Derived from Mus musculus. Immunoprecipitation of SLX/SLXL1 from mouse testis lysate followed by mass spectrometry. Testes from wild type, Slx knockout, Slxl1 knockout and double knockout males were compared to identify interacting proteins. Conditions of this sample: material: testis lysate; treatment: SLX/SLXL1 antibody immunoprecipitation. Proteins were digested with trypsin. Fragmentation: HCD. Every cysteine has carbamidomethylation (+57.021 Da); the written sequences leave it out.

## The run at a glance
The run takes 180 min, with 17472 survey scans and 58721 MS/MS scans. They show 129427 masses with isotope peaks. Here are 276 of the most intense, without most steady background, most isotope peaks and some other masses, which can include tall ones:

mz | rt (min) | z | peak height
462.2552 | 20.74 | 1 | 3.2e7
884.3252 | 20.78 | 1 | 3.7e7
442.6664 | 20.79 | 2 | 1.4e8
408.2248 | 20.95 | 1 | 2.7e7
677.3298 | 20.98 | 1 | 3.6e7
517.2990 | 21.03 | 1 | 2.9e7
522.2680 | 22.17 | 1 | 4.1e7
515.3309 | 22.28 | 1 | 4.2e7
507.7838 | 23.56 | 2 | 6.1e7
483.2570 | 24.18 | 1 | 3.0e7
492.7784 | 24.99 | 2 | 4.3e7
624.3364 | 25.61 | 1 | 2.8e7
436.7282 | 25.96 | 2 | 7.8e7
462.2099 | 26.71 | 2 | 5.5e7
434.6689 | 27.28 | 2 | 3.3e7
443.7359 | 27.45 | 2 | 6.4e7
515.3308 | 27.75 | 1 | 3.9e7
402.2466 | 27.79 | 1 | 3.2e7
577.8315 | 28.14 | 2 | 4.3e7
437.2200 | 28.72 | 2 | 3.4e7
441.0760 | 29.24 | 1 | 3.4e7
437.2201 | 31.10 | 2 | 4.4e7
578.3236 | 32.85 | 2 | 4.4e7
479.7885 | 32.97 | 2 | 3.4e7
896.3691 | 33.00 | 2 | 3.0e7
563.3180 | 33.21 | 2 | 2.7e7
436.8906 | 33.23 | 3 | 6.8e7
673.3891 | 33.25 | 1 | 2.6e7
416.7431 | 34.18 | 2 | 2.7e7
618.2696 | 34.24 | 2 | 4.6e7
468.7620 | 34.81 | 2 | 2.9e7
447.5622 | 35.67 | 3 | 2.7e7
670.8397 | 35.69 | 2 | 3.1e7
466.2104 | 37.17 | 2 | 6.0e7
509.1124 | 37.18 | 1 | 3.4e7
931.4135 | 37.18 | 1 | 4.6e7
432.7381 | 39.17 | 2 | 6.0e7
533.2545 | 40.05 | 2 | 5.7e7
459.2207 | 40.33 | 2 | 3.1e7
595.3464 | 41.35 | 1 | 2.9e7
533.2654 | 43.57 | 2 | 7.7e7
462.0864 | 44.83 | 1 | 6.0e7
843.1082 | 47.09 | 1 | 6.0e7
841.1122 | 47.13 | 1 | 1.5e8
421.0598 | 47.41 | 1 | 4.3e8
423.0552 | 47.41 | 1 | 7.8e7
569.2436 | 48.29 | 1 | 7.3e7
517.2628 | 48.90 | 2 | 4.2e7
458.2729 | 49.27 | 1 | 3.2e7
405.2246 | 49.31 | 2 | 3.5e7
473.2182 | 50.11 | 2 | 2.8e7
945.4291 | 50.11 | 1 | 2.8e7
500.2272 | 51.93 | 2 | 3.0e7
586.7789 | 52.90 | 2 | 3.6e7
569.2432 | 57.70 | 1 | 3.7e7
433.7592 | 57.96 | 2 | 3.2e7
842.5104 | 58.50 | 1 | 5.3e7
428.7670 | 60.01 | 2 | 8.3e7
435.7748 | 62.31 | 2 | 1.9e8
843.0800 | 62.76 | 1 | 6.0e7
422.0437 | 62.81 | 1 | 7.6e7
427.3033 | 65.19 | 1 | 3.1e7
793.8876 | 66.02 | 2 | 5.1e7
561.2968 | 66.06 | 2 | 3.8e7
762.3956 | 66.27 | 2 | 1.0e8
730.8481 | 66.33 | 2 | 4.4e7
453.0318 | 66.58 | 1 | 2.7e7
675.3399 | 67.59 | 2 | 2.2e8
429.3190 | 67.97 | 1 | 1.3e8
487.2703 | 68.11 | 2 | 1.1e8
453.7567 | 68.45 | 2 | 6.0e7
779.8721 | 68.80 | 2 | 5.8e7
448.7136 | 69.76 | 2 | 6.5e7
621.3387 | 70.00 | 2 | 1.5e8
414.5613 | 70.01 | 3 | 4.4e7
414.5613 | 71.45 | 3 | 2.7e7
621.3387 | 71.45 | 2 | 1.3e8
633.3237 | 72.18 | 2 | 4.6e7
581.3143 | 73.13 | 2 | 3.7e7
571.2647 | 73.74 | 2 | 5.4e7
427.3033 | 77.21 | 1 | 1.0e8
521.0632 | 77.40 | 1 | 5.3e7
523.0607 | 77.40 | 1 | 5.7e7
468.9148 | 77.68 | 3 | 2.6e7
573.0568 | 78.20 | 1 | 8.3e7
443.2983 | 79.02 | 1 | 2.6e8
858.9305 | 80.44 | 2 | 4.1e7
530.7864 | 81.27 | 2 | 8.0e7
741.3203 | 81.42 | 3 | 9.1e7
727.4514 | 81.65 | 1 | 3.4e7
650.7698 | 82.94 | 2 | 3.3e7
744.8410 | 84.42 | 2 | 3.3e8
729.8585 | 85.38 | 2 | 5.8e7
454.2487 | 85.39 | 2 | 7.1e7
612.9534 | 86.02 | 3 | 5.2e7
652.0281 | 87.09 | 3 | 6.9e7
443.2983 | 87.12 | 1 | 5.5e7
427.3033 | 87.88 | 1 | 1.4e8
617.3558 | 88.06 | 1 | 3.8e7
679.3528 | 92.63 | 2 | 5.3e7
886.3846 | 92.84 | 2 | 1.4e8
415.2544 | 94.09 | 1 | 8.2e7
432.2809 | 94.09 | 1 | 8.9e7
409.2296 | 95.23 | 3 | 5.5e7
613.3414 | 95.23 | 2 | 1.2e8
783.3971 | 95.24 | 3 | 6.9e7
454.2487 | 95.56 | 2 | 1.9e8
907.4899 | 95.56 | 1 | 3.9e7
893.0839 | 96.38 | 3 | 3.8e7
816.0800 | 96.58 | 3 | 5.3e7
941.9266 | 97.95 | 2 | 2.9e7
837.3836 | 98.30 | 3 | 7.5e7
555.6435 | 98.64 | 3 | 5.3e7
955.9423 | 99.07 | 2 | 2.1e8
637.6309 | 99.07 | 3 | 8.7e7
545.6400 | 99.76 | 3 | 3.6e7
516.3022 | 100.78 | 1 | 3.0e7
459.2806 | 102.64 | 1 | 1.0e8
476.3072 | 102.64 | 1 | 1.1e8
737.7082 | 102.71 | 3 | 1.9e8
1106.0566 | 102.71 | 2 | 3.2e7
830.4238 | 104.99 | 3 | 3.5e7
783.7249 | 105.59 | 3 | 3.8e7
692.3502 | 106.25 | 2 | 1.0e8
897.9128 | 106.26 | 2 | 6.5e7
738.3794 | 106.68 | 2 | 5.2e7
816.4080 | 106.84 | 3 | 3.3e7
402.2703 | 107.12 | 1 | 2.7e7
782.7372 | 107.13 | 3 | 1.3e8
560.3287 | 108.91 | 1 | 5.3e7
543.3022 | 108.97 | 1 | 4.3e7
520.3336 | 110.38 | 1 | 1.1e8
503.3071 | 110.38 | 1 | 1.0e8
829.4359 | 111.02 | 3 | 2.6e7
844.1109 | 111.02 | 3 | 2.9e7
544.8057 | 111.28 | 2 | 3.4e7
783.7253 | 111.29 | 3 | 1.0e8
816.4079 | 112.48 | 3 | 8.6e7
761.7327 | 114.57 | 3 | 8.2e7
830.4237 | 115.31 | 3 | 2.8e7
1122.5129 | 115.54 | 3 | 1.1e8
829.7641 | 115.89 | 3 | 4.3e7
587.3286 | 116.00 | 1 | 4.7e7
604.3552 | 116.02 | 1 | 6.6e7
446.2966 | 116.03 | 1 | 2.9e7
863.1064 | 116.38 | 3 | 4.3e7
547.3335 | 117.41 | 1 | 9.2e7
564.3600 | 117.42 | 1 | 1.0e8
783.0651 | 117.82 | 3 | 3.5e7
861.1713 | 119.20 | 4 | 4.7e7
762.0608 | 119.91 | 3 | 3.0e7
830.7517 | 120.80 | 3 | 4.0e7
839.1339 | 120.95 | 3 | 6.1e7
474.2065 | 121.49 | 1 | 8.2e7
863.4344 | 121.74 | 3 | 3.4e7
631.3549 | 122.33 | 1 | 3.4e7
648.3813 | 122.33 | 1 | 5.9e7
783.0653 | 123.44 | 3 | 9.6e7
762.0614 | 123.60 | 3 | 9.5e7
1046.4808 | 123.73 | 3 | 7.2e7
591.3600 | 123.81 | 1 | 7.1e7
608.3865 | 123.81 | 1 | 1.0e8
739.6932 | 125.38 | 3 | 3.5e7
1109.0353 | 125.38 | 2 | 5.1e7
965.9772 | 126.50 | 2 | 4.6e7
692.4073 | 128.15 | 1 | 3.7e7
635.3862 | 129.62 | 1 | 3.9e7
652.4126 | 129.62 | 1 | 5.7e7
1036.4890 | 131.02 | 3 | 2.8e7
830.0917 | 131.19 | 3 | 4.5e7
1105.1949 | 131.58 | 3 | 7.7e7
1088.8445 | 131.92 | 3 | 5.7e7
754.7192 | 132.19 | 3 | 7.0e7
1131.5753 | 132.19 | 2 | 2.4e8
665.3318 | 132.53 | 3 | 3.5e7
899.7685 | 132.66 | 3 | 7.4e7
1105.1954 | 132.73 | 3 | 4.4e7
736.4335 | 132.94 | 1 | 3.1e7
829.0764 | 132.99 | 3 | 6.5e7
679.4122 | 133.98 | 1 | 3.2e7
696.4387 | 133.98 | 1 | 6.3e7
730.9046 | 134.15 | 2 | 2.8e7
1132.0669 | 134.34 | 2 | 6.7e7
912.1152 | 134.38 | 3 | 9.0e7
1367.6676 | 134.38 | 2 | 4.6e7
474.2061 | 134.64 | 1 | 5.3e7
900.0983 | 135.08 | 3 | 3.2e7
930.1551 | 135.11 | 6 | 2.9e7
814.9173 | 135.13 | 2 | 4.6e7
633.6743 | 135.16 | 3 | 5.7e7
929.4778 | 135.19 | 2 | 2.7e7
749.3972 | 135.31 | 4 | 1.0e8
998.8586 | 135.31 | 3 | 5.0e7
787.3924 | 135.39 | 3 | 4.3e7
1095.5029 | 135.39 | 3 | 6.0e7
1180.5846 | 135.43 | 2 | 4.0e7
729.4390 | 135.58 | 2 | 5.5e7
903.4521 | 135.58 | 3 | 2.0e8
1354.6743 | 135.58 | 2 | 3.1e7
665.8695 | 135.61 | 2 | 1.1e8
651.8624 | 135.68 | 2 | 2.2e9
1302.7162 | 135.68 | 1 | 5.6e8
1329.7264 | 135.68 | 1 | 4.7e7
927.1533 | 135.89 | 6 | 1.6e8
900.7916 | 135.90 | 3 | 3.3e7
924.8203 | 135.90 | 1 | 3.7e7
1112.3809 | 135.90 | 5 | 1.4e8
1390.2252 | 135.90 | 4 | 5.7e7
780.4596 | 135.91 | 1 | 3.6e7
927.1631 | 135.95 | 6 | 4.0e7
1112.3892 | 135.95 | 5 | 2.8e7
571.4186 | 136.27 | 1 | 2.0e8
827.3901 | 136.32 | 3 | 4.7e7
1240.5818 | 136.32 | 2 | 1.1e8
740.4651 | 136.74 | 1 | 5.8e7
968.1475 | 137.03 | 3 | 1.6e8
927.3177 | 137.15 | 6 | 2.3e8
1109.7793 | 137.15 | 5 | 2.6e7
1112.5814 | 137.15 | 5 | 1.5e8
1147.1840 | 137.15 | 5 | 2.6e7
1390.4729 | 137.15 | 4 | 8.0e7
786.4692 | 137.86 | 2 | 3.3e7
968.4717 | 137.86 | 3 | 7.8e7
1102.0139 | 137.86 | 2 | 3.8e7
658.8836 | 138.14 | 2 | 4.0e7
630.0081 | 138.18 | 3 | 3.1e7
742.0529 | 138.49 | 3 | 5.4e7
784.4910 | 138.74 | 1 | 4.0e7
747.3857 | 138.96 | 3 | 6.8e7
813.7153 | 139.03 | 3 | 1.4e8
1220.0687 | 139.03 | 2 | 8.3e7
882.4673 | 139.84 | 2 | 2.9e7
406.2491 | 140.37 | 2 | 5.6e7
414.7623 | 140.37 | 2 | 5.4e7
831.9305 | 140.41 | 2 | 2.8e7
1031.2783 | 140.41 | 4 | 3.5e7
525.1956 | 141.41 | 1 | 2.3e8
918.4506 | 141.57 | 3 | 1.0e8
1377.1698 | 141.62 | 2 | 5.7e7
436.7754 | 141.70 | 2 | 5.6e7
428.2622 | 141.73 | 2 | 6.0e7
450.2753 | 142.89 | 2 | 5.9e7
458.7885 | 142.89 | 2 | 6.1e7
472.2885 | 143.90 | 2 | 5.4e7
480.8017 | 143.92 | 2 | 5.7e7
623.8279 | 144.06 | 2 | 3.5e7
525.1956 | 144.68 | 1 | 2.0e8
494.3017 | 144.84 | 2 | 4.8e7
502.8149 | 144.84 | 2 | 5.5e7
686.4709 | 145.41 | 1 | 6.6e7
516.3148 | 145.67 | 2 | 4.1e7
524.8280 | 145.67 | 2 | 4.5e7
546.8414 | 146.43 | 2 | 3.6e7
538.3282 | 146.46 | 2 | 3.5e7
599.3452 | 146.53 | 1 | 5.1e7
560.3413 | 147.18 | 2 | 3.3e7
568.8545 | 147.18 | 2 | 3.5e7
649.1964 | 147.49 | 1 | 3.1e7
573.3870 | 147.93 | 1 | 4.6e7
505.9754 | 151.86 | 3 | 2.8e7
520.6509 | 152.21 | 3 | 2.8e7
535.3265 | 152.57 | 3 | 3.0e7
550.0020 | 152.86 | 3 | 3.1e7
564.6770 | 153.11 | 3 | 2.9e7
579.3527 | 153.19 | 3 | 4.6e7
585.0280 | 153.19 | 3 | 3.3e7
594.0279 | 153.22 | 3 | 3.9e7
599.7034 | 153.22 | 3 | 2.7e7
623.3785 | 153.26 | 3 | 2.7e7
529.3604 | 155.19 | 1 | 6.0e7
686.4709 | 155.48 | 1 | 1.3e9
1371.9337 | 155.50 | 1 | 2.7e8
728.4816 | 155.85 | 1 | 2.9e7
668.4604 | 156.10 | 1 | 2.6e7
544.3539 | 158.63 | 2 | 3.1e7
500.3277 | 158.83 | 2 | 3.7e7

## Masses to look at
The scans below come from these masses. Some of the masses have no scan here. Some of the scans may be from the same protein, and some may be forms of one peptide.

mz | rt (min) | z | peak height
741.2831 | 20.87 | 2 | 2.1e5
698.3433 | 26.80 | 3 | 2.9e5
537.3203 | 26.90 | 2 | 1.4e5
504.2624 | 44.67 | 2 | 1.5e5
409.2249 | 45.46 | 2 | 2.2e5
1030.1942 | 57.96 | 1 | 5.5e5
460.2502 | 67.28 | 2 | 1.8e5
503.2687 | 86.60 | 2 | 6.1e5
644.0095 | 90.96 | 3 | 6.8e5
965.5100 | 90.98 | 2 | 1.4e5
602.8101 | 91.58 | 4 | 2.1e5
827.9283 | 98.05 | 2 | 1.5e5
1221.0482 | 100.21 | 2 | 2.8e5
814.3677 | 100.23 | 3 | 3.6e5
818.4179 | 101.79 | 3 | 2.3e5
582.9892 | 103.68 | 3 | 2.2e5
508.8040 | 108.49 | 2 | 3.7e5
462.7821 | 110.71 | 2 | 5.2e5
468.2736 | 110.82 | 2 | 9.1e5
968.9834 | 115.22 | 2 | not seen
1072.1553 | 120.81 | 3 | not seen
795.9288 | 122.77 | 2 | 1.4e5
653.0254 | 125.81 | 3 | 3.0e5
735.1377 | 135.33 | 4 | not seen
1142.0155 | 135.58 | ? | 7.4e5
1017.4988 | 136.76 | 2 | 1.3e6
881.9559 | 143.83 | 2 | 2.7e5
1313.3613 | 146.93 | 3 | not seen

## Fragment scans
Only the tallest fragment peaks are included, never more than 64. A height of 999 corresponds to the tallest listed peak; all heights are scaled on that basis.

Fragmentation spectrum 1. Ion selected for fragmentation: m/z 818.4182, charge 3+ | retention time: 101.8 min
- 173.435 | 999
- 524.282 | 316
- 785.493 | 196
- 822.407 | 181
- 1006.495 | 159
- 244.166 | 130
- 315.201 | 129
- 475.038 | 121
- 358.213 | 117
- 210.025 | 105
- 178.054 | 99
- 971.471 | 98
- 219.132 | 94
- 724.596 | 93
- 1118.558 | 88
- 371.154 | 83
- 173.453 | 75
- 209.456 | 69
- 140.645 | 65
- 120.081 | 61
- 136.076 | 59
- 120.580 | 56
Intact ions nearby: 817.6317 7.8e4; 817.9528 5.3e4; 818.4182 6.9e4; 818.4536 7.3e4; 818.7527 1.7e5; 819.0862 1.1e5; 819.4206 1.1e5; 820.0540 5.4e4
Call: ATTHLPSGGPSPSGEEYPFIIAPK (confidence 0.90)
Matched peaks:
y2: 244.166
y3: 315.201
y7: 785.493
b5: 524.282
b9: 822.407
b11: 1006.495
PFI internal: 358.213
PSGE internal: 371.154
imm. F: 120.081
imm. Y: 136.076

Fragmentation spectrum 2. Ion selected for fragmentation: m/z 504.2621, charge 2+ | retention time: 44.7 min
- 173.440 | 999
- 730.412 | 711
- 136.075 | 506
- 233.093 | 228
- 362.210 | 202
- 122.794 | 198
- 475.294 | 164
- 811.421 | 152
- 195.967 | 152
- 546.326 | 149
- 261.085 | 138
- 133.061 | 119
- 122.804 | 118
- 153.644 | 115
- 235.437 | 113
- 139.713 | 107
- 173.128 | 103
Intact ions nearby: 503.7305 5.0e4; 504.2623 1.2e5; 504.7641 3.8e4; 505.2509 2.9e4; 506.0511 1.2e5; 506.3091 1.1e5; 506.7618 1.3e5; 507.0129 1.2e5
Call: YNPSALTNK (confidence 0.99)
Matched peaks:
y3: 362.210
y4: 475.294
y5: 546.326
y7: 730.412
b2-NH3: 261.085
imm. Y: 136.075

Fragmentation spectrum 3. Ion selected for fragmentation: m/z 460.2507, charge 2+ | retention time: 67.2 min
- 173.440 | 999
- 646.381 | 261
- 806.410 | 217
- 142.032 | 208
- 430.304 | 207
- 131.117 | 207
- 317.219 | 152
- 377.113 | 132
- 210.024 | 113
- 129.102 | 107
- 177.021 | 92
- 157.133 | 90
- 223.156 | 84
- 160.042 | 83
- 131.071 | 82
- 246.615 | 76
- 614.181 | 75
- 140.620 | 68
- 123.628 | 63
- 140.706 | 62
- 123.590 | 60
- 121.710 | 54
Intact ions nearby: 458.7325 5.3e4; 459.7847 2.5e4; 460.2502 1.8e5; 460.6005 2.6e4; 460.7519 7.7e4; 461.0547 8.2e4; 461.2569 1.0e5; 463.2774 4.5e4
Call: LCTDIGLK (confidence 0.99)
Matched peaks:
y3: 317.219
y4: 430.304
y6: 646.381
y7: 806.410
y1-H2O: 129.102
CTD internal: 377.113

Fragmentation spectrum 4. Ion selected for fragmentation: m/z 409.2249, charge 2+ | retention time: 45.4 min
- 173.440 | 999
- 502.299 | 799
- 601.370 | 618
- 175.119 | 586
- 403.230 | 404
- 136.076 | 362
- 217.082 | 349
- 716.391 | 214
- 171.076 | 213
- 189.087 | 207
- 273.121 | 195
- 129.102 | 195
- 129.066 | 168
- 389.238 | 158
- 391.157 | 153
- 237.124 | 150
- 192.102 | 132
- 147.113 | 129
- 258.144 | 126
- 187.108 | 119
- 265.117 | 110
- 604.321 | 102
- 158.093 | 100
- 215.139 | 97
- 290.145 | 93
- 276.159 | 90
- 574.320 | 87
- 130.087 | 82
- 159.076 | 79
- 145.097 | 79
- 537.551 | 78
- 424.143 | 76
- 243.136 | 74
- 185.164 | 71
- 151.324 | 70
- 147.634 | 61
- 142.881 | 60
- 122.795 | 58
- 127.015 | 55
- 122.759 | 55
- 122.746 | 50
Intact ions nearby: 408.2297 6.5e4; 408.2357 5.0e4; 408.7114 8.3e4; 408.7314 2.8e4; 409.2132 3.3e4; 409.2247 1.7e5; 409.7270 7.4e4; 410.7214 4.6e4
Call: TDVVIDR (confidence 0.99)
Matched peaks:
y1: 175.119
y2: 290.145
y3: 403.230
y4: 502.299
y5: 601.370
y6: 716.391
b2: 217.082
y1-NH3: 158.093
y2-NH3: 273.121
a2: 189.087

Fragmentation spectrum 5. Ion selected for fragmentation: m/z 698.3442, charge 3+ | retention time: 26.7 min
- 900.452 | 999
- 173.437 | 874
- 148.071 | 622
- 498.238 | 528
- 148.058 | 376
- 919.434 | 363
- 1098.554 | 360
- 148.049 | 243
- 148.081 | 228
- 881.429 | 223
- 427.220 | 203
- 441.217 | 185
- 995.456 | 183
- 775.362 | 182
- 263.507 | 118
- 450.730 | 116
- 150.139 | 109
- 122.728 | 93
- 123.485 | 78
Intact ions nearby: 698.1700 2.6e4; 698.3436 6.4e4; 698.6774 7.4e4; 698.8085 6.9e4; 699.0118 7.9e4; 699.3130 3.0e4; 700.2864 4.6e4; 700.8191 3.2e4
Call: GASSRPTSHNPTPAASQPSSR (confidence 0.60)
Matched peaks:
y9: 900.452
y9 2+: 450.730
y11: 1098.554
b9: 881.429
b9 2+: 441.217
b10: 995.456
b10 2+: 498.238

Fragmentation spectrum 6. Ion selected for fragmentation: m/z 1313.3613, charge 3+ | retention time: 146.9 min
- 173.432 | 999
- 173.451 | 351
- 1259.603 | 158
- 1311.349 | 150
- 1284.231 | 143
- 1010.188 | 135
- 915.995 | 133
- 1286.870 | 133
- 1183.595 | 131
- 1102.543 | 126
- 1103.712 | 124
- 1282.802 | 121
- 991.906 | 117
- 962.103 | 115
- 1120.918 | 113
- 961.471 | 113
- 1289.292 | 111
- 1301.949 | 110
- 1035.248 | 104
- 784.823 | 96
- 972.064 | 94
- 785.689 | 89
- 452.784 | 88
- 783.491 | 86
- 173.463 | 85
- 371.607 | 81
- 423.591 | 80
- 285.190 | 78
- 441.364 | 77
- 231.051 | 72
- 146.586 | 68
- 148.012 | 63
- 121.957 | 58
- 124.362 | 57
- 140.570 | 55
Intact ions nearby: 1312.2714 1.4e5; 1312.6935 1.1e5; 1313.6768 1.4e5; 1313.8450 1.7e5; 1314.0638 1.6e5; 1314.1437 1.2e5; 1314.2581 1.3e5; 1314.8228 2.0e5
Call: unidentified

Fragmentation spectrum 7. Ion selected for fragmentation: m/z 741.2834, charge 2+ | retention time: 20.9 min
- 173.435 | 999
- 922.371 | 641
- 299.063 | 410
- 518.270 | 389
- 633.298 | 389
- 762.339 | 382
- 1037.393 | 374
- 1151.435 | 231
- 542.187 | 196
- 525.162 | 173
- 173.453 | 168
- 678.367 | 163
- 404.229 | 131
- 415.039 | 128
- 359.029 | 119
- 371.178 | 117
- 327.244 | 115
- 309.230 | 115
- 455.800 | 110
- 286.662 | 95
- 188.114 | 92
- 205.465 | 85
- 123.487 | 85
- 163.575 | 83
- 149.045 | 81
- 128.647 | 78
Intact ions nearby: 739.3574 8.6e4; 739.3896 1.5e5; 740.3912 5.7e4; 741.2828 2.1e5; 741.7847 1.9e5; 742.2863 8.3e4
Call: ESNNDCEDNQTR (confidence 0.99)
Matched peaks:
y3: 404.229
y4: 518.270
y5: 633.298
y6: 762.339
y7: 922.371
y8: 1037.393
y9: 1151.435
b5-H2O: 542.187

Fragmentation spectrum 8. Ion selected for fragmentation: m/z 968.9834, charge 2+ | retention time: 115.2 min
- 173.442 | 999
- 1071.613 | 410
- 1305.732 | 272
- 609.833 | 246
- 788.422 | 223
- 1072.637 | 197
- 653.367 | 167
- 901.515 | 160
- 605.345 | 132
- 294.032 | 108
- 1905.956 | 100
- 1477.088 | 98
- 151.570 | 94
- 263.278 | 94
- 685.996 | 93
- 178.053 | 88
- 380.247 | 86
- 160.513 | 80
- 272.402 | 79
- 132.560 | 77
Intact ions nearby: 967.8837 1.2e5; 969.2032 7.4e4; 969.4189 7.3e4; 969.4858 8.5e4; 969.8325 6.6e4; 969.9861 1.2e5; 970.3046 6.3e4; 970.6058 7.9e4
Call: (ac)-ACGSVDPHGLLSSPLASAR (confidence 0.60)
Matched peaks:
y8: 788.422
y9: 901.515
y11: 1071.613
y13: 1305.732
y13 2+: 653.367

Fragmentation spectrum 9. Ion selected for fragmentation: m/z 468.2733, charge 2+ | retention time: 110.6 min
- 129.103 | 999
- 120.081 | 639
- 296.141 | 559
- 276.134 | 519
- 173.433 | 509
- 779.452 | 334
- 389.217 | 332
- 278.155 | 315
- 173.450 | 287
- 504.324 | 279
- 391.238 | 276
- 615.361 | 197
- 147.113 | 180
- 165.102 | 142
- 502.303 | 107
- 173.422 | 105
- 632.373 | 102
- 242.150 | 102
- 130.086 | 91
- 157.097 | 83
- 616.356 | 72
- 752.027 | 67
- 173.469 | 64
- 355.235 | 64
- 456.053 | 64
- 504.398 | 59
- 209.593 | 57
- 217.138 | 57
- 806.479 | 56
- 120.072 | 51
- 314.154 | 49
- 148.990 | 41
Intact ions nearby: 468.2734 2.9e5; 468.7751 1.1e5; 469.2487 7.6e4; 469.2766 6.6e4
Call: GVFQILMK (confidence 0.99)
Matched peaks:
y1: 147.113
y2: 278.155
y3: 391.238
y4: 504.324
y5: 632.373
y6: 779.452
b2: 157.097
y1-NH3: 130.086
y5-NH3: 615.361
a2: 129.103
QI internal: 242.150
FQ internal: 276.134
QIL internal: 355.235
FQI internal: 389.217
FQIL internal: 502.303
imm. F: 120.081

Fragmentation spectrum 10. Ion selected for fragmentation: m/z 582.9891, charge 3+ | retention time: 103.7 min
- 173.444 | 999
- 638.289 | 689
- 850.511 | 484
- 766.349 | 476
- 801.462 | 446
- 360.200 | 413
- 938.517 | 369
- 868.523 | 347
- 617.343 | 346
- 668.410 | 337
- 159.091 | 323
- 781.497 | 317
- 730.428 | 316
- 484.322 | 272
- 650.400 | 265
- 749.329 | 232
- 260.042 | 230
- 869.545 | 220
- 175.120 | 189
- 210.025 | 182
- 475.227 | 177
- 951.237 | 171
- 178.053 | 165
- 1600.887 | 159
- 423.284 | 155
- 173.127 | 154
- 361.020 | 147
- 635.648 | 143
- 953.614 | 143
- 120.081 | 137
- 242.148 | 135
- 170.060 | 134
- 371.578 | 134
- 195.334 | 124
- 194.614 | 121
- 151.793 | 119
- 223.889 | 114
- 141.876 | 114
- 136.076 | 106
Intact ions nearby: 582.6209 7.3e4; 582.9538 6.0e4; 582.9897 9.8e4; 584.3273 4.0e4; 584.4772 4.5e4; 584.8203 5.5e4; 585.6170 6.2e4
Call: RLTLPSLSLQYDGAGR (confidence 0.99)
Matched peaks:
y1: 175.120
y4: 360.200
y5: 475.227
y6: 638.289
y7: 766.349
b4: 484.322
b6: 668.410
b7: 781.497
b8: 868.523
y7-NH3: 749.329
b6-H2O: 650.400
b8-H2O: 850.511
LQ internal: 242.148
imm. Y: 136.076

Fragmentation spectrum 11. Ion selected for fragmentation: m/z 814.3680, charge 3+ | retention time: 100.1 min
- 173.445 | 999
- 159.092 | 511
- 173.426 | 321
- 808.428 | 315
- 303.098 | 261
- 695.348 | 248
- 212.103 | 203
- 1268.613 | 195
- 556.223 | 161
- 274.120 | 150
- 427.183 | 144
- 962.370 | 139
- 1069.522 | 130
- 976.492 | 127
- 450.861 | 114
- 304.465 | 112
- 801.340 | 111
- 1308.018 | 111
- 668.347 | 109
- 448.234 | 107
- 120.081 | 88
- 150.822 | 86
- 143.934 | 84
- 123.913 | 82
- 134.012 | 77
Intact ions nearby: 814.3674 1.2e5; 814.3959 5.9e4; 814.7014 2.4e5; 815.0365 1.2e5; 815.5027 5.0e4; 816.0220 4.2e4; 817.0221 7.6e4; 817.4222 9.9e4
Call: HTLNTAGISSSQAPNPVDDESWD (confidence 0.90)
Matched peaks:
y8: 962.370
b7: 695.348
b8: 808.428
b9 2+: 448.234
b11: 1069.522
b13: 1268.613
PVDD internal: 427.183
PVDDE internal: 556.223
imm. W: 159.092

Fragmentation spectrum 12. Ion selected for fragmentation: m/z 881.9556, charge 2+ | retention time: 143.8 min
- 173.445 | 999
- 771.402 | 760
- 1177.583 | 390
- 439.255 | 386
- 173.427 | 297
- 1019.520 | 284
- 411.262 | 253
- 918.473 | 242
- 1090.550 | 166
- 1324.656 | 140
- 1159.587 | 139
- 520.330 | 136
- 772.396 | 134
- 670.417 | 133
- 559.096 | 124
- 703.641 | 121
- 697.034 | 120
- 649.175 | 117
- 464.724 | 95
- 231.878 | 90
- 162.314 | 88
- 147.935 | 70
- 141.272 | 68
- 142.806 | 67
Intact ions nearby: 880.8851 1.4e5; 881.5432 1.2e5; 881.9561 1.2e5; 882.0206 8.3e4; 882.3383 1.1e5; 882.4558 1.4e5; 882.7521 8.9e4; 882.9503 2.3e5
Call: (pyro)-QTLLFSATFPEEIQR (confidence 0.90)
Matched peaks:
y6: 771.402
y7: 918.473
y8: 1019.520
y9: 1090.550
y10: 1177.583
y11: 1324.656
b4: 439.255
y10-H2O: 1159.587
a4: 411.262

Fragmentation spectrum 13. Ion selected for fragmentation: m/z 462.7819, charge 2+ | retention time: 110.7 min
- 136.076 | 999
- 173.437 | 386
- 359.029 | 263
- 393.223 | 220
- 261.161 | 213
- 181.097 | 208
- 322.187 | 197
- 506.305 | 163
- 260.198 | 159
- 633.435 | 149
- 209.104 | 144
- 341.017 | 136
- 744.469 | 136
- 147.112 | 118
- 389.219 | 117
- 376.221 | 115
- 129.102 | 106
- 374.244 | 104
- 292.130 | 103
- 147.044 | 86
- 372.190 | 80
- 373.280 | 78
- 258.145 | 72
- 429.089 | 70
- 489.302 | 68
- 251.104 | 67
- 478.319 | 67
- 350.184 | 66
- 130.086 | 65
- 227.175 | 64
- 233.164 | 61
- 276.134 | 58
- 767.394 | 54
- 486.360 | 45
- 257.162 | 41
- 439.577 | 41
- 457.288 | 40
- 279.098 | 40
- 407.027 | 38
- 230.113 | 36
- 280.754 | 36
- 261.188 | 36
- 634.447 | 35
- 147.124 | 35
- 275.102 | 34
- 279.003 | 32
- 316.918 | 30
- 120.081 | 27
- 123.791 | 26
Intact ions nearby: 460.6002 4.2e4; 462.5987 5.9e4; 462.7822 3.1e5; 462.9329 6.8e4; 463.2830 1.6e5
Call: YQFLLLK (confidence 0.99)
Matched peaks:
y1: 147.112
y2: 260.198
y3: 373.280
y4: 486.360
y5: 633.435
b2: 292.130
y1-H2O: 129.102
y1-NH3: 130.086
y6-NH3: 744.469
b2-NH3: 275.102
FLL internal: 374.244
QFL internal: 389.219
imm. F: 120.081
imm. Y: 136.076

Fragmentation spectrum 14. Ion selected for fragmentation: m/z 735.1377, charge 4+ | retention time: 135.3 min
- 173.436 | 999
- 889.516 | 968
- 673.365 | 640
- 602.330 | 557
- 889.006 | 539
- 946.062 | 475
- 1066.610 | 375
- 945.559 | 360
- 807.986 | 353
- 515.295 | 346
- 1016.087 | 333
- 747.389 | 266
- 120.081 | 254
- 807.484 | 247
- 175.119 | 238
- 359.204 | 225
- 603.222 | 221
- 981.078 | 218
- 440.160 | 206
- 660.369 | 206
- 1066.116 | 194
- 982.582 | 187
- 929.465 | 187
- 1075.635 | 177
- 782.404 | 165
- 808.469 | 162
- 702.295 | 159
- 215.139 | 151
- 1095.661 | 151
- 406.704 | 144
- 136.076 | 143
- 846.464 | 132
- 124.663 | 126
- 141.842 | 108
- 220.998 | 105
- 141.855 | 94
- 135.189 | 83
Call: unassigned

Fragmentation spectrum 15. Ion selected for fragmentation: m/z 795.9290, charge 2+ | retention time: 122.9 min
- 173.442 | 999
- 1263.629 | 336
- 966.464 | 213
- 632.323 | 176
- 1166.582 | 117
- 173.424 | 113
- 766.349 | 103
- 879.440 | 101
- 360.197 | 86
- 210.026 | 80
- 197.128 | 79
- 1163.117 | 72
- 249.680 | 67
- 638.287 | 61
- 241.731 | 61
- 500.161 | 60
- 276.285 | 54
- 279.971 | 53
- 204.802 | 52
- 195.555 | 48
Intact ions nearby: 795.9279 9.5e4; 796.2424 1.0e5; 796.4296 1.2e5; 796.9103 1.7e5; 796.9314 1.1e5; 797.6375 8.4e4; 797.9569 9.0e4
Against scan 10, the neutral mass is about 156.10 Da lighter. Shared peaks include that scan's y4, y6 and y7.
Call: LTLPSLSLQYDGAGR (confidence 0.99)
Matched peaks:
y4: 360.197
y6: 638.287
y7: 766.349
y8: 879.440
y9: 966.464
y11: 1166.582
y12: 1263.629
y12 2+: 632.323
b2-H2O: 197.128

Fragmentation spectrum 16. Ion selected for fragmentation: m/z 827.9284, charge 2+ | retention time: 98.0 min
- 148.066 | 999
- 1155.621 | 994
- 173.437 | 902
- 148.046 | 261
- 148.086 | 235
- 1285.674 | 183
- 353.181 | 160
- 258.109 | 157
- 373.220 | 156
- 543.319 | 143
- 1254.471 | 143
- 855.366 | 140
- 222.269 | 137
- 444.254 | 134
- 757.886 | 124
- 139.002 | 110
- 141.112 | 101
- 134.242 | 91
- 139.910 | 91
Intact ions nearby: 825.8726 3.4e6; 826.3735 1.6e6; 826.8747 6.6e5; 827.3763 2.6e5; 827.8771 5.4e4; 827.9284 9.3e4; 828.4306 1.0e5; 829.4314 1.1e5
Call: ELQEPECIIVAPTR (confidence 0.90)
Matched peaks:
y3: 373.220
y4: 444.254
y5: 543.319
y10: 1155.621
b3-H2O: 353.181

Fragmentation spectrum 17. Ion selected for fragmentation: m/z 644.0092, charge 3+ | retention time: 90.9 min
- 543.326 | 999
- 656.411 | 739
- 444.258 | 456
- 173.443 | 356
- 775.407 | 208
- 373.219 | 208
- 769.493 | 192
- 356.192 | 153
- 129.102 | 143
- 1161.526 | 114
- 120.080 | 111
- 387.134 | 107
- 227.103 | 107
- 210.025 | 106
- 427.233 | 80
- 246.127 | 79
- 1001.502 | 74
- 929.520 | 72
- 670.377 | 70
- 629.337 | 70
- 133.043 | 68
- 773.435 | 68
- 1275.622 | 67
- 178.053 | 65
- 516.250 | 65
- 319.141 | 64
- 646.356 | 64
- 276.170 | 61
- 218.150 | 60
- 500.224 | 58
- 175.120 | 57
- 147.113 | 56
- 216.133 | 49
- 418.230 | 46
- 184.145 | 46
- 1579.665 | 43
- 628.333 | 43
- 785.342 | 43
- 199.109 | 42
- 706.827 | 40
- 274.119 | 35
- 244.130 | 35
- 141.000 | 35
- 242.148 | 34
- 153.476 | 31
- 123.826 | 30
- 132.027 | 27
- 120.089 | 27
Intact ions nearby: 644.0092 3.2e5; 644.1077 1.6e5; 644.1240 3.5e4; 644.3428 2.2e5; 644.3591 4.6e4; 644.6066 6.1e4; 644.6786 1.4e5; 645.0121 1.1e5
Relative to scan 16, this peptide measures about 275.16 Da heavier. The peaks in common include scan 16's y3, y4 and y5.
Call: FKELQEPECIIVAPTR (confidence 0.98)
Matched peaks:
y1: 175.120
y3: 373.219
y4: 444.258
y5: 543.326
y6: 656.411
y7: 769.493
y8: 929.520
b2: 276.170
b5: 646.356
b6: 775.407
b8: 1001.502
b9: 1161.526
y3-NH3: 356.192
y4-NH3: 427.233
b5-NH3: 629.337
PT internal: 199.109
EP internal: 227.103
PEC internal: 387.134
ECII internal: 516.250
imm. F: 120.080
imm. C(cam): 133.043

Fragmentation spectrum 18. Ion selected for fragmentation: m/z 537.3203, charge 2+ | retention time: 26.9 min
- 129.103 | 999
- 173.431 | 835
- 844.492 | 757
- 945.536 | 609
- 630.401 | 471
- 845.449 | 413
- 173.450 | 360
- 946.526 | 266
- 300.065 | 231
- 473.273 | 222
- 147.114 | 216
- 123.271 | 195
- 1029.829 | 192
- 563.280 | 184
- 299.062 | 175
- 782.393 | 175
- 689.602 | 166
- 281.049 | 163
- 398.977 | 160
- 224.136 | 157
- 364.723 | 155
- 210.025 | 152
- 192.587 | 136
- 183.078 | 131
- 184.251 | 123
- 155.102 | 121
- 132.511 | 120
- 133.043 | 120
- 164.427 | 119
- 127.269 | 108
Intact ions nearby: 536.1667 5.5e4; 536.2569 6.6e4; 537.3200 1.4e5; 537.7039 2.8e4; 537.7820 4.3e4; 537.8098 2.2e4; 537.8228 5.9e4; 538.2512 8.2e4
Call: KTDVVIDRK (confidence 0.98)
Matched peaks:
y1: 147.114
y5: 630.401
y7: 844.492
y8: 945.536
y8 2+: 473.273
y1-H2O: 129.103

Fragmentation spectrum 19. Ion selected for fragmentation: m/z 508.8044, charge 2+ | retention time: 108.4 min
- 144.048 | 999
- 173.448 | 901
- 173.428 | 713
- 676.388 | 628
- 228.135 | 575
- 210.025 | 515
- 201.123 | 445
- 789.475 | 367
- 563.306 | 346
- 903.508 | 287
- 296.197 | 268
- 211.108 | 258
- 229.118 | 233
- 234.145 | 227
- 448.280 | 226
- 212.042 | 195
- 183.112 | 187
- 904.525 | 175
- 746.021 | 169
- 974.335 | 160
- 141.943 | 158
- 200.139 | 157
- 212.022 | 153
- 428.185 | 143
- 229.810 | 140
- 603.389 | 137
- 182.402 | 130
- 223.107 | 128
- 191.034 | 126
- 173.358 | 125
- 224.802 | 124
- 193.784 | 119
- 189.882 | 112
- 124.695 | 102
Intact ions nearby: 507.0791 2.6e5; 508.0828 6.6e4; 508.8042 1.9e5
Call: LNILDTLSK (confidence 0.99)
Matched peaks:
y2: 234.145
y4: 448.280
y5: 563.306
y6: 676.388
y7: 789.475
y8: 903.508
b2: 228.135
b2-NH3: 211.108
a2: 200.139

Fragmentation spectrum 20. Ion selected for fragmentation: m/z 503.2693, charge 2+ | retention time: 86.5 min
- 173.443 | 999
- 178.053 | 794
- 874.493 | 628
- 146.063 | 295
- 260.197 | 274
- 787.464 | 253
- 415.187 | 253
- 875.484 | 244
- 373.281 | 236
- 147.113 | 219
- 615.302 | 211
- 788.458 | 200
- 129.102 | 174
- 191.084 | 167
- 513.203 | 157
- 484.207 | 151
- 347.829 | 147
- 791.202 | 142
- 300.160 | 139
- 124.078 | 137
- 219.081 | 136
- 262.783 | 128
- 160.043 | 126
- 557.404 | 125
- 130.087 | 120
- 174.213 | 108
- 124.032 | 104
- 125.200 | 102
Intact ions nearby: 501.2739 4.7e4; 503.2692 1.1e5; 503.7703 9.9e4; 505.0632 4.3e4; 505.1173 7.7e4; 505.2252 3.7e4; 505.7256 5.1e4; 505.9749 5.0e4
Call: MSDDIAILK (confidence 0.99)
Matched peaks:
y1: 147.113
y2: 260.197
y3: 373.281
y5: 557.404
y7: 787.464
y8: 874.493
b2: 219.081
y1-H2O: 129.102
y1-NH3: 130.087
a2: 191.084
DDIA internal: 415.187

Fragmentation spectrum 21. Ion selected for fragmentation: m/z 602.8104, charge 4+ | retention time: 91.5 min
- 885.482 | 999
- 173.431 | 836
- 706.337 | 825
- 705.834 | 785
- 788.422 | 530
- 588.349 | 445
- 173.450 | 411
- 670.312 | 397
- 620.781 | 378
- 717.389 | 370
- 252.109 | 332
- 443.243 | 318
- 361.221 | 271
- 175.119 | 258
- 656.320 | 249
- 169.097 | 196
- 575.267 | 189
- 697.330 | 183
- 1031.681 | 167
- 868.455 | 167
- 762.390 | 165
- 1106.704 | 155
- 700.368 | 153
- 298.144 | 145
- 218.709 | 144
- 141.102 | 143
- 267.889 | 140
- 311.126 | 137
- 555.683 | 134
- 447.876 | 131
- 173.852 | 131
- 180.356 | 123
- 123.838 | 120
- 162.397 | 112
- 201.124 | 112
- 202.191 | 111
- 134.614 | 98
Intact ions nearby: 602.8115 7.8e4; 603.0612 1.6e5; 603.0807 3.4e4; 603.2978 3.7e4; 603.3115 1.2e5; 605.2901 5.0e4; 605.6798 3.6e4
Call: NHFGISTVHSCVAIPAENLVSR (confidence 0.99)
Matched peaks:
y1: 175.119
y3: 361.221
y5: 588.349
y6: 717.389
y7: 788.422
y8: 885.482
y8 2+: 443.243
b2: 252.109
b6: 656.320
b11 2+: 620.781
b12 2+: 670.312
b13 2+: 705.834
y6-NH3: 700.368
y8-NH3: 868.455
b13-NH3 2+: 697.330
PA-CO internal: 141.102
PA internal: 169.097
IS internal: 201.124
b13 2+ isotope: 706.337

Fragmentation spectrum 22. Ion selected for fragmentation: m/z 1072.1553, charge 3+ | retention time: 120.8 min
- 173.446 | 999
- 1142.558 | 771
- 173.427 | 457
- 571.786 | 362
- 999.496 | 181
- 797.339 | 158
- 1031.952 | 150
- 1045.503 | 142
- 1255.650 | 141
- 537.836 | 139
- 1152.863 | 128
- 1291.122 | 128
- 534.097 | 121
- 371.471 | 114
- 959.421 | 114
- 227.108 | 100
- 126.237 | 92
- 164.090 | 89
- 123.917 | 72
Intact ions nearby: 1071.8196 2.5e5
Call: EAEACPFVEEPDQAQEQLPPLEEEATEK as its M+1 isotope (confidence 0.60)
Matched peaks:
y9: 1045.503
y10: 1142.558
y10 2+: 571.786
y11: 1255.650

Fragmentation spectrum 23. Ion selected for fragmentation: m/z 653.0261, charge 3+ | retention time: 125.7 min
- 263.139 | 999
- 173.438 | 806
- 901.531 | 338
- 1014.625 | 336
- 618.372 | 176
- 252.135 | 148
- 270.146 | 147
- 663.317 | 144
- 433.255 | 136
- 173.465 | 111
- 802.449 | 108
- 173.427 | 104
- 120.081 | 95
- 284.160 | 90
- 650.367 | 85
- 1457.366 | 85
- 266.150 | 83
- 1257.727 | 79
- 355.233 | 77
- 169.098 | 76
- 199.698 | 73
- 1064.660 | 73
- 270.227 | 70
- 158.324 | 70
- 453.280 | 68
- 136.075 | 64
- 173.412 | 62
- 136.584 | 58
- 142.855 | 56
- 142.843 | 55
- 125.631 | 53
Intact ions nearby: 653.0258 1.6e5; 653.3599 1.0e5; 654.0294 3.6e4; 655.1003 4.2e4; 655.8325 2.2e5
Call: GKPHVVPSVLPATFYTPF (confidence 0.90)
Matched peaks:
y2: 263.139
b6: 618.372
b8: 802.449
b9: 901.531
b10: 1014.625
b2-NH3: 169.098
b3-NH3: 266.150
PAT-H2O internal: 252.135
PAT internal: 270.146
VPS internal: 284.160
PHVV internal: 433.255
imm. F: 120.081
imm. Y: 136.075

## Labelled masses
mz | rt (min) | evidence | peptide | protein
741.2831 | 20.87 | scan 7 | ESNNDCEDNQTR | Ddx4
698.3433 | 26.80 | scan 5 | GASSRPTSHNPTPAASQPSSR (uncertain) | St6galnac2, if the peptide is right
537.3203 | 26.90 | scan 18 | KTDVVIDRK | Nmes1
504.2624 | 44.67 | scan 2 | YNPSALTNK | Ift88
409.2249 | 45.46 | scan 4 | TDVVIDR | Nmes1
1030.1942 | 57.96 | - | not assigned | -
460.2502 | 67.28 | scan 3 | LCTDIGLK | Ift88
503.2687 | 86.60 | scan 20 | MSDDIAILK | Prss46
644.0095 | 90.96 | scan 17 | FKELQEPECIIVAPTR | Ddx4
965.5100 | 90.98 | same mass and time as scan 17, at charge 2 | FKELQEPECIIVAPTR | Ddx4
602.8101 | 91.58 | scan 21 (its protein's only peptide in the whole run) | NHFGISTVHSCVAIPAENLVSR | Spata18 (rests on one peptide)
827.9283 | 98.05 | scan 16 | ELQEPECIIVAPTR | Ddx4
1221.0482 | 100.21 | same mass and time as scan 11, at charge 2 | HTLNTAGISSSQAPNPVDDESWD | Ddx4
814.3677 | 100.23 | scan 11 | HTLNTAGISSSQAPNPVDDESWD | Ddx4
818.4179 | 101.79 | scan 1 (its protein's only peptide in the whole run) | ATTHLPSGGPSPSGEEYPFIIAPK | Ttc24 (rests on one peptide)
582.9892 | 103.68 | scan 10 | RLTLPSLSLQYDGAGR | St6galnac2
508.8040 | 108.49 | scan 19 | LNILDTLSK | Psmd2
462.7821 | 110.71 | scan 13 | YQFLLLK | Prss46
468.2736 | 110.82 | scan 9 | GVFQILMK | Nmes1
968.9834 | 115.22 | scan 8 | (ac)-ACGSVDPHGLLSSPLASAR (uncertain) | Prss46, if the peptide is right
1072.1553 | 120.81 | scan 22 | EAEACPFVEEPDQAQEQLPPLEEEATEK as its M+1 isotope (uncertain) | Hdgfl1, if the peptide is right
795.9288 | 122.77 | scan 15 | LTLPSLSLQYDGAGR | St6galnac2
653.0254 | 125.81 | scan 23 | GKPHVVPSVLPATFYTPF | St6galnac2
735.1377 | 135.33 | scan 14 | not assigned | -
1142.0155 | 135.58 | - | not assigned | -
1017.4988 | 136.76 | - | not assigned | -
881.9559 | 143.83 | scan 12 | (pyro)-QTLLFSATFPEEIQR | Ddx4
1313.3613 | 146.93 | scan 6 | not assigned | -

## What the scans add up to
- Scans 2 and 3: 2 peptides of Intraflagellar transport protein 88 homolog (Ift88, Q61371). These scans cover residues 482-490 and 697-704 of its 824 residues.
- Scans 4, 9 and 18: 3 peptides of Normal mucosa of esophagus-specific gene 1 protein (Nmes1, Q810Q5). These scans cover residues 2-9 and 37-45 of its 83 residues.
- Scans 7, 11, 12, 16 and 17: 5 peptides of ATP-dependent RNA helicase DDX4 (Ddx4, Q61496). These scans cover residues 87-98, 333-348, 449-463 and 680-702 of its 702 residues.
- Scans 10, 15 and 23: 3 peptides of Alpha-N-acetylgalactosaminide alpha-2,6-sialyltransferase 2 (St6galnac2, C0J8I2). These scans cover residues 234-251 and 266-281 of its 289 residues. Scan 5 may belong here too.
- Scans 13 and 20: 2 peptides of Serine protease 46 (Prss46, Q5M8S2). These scans cover residues 127-135 and 201-207 of its 314 residues. Scan 8 may belong here too.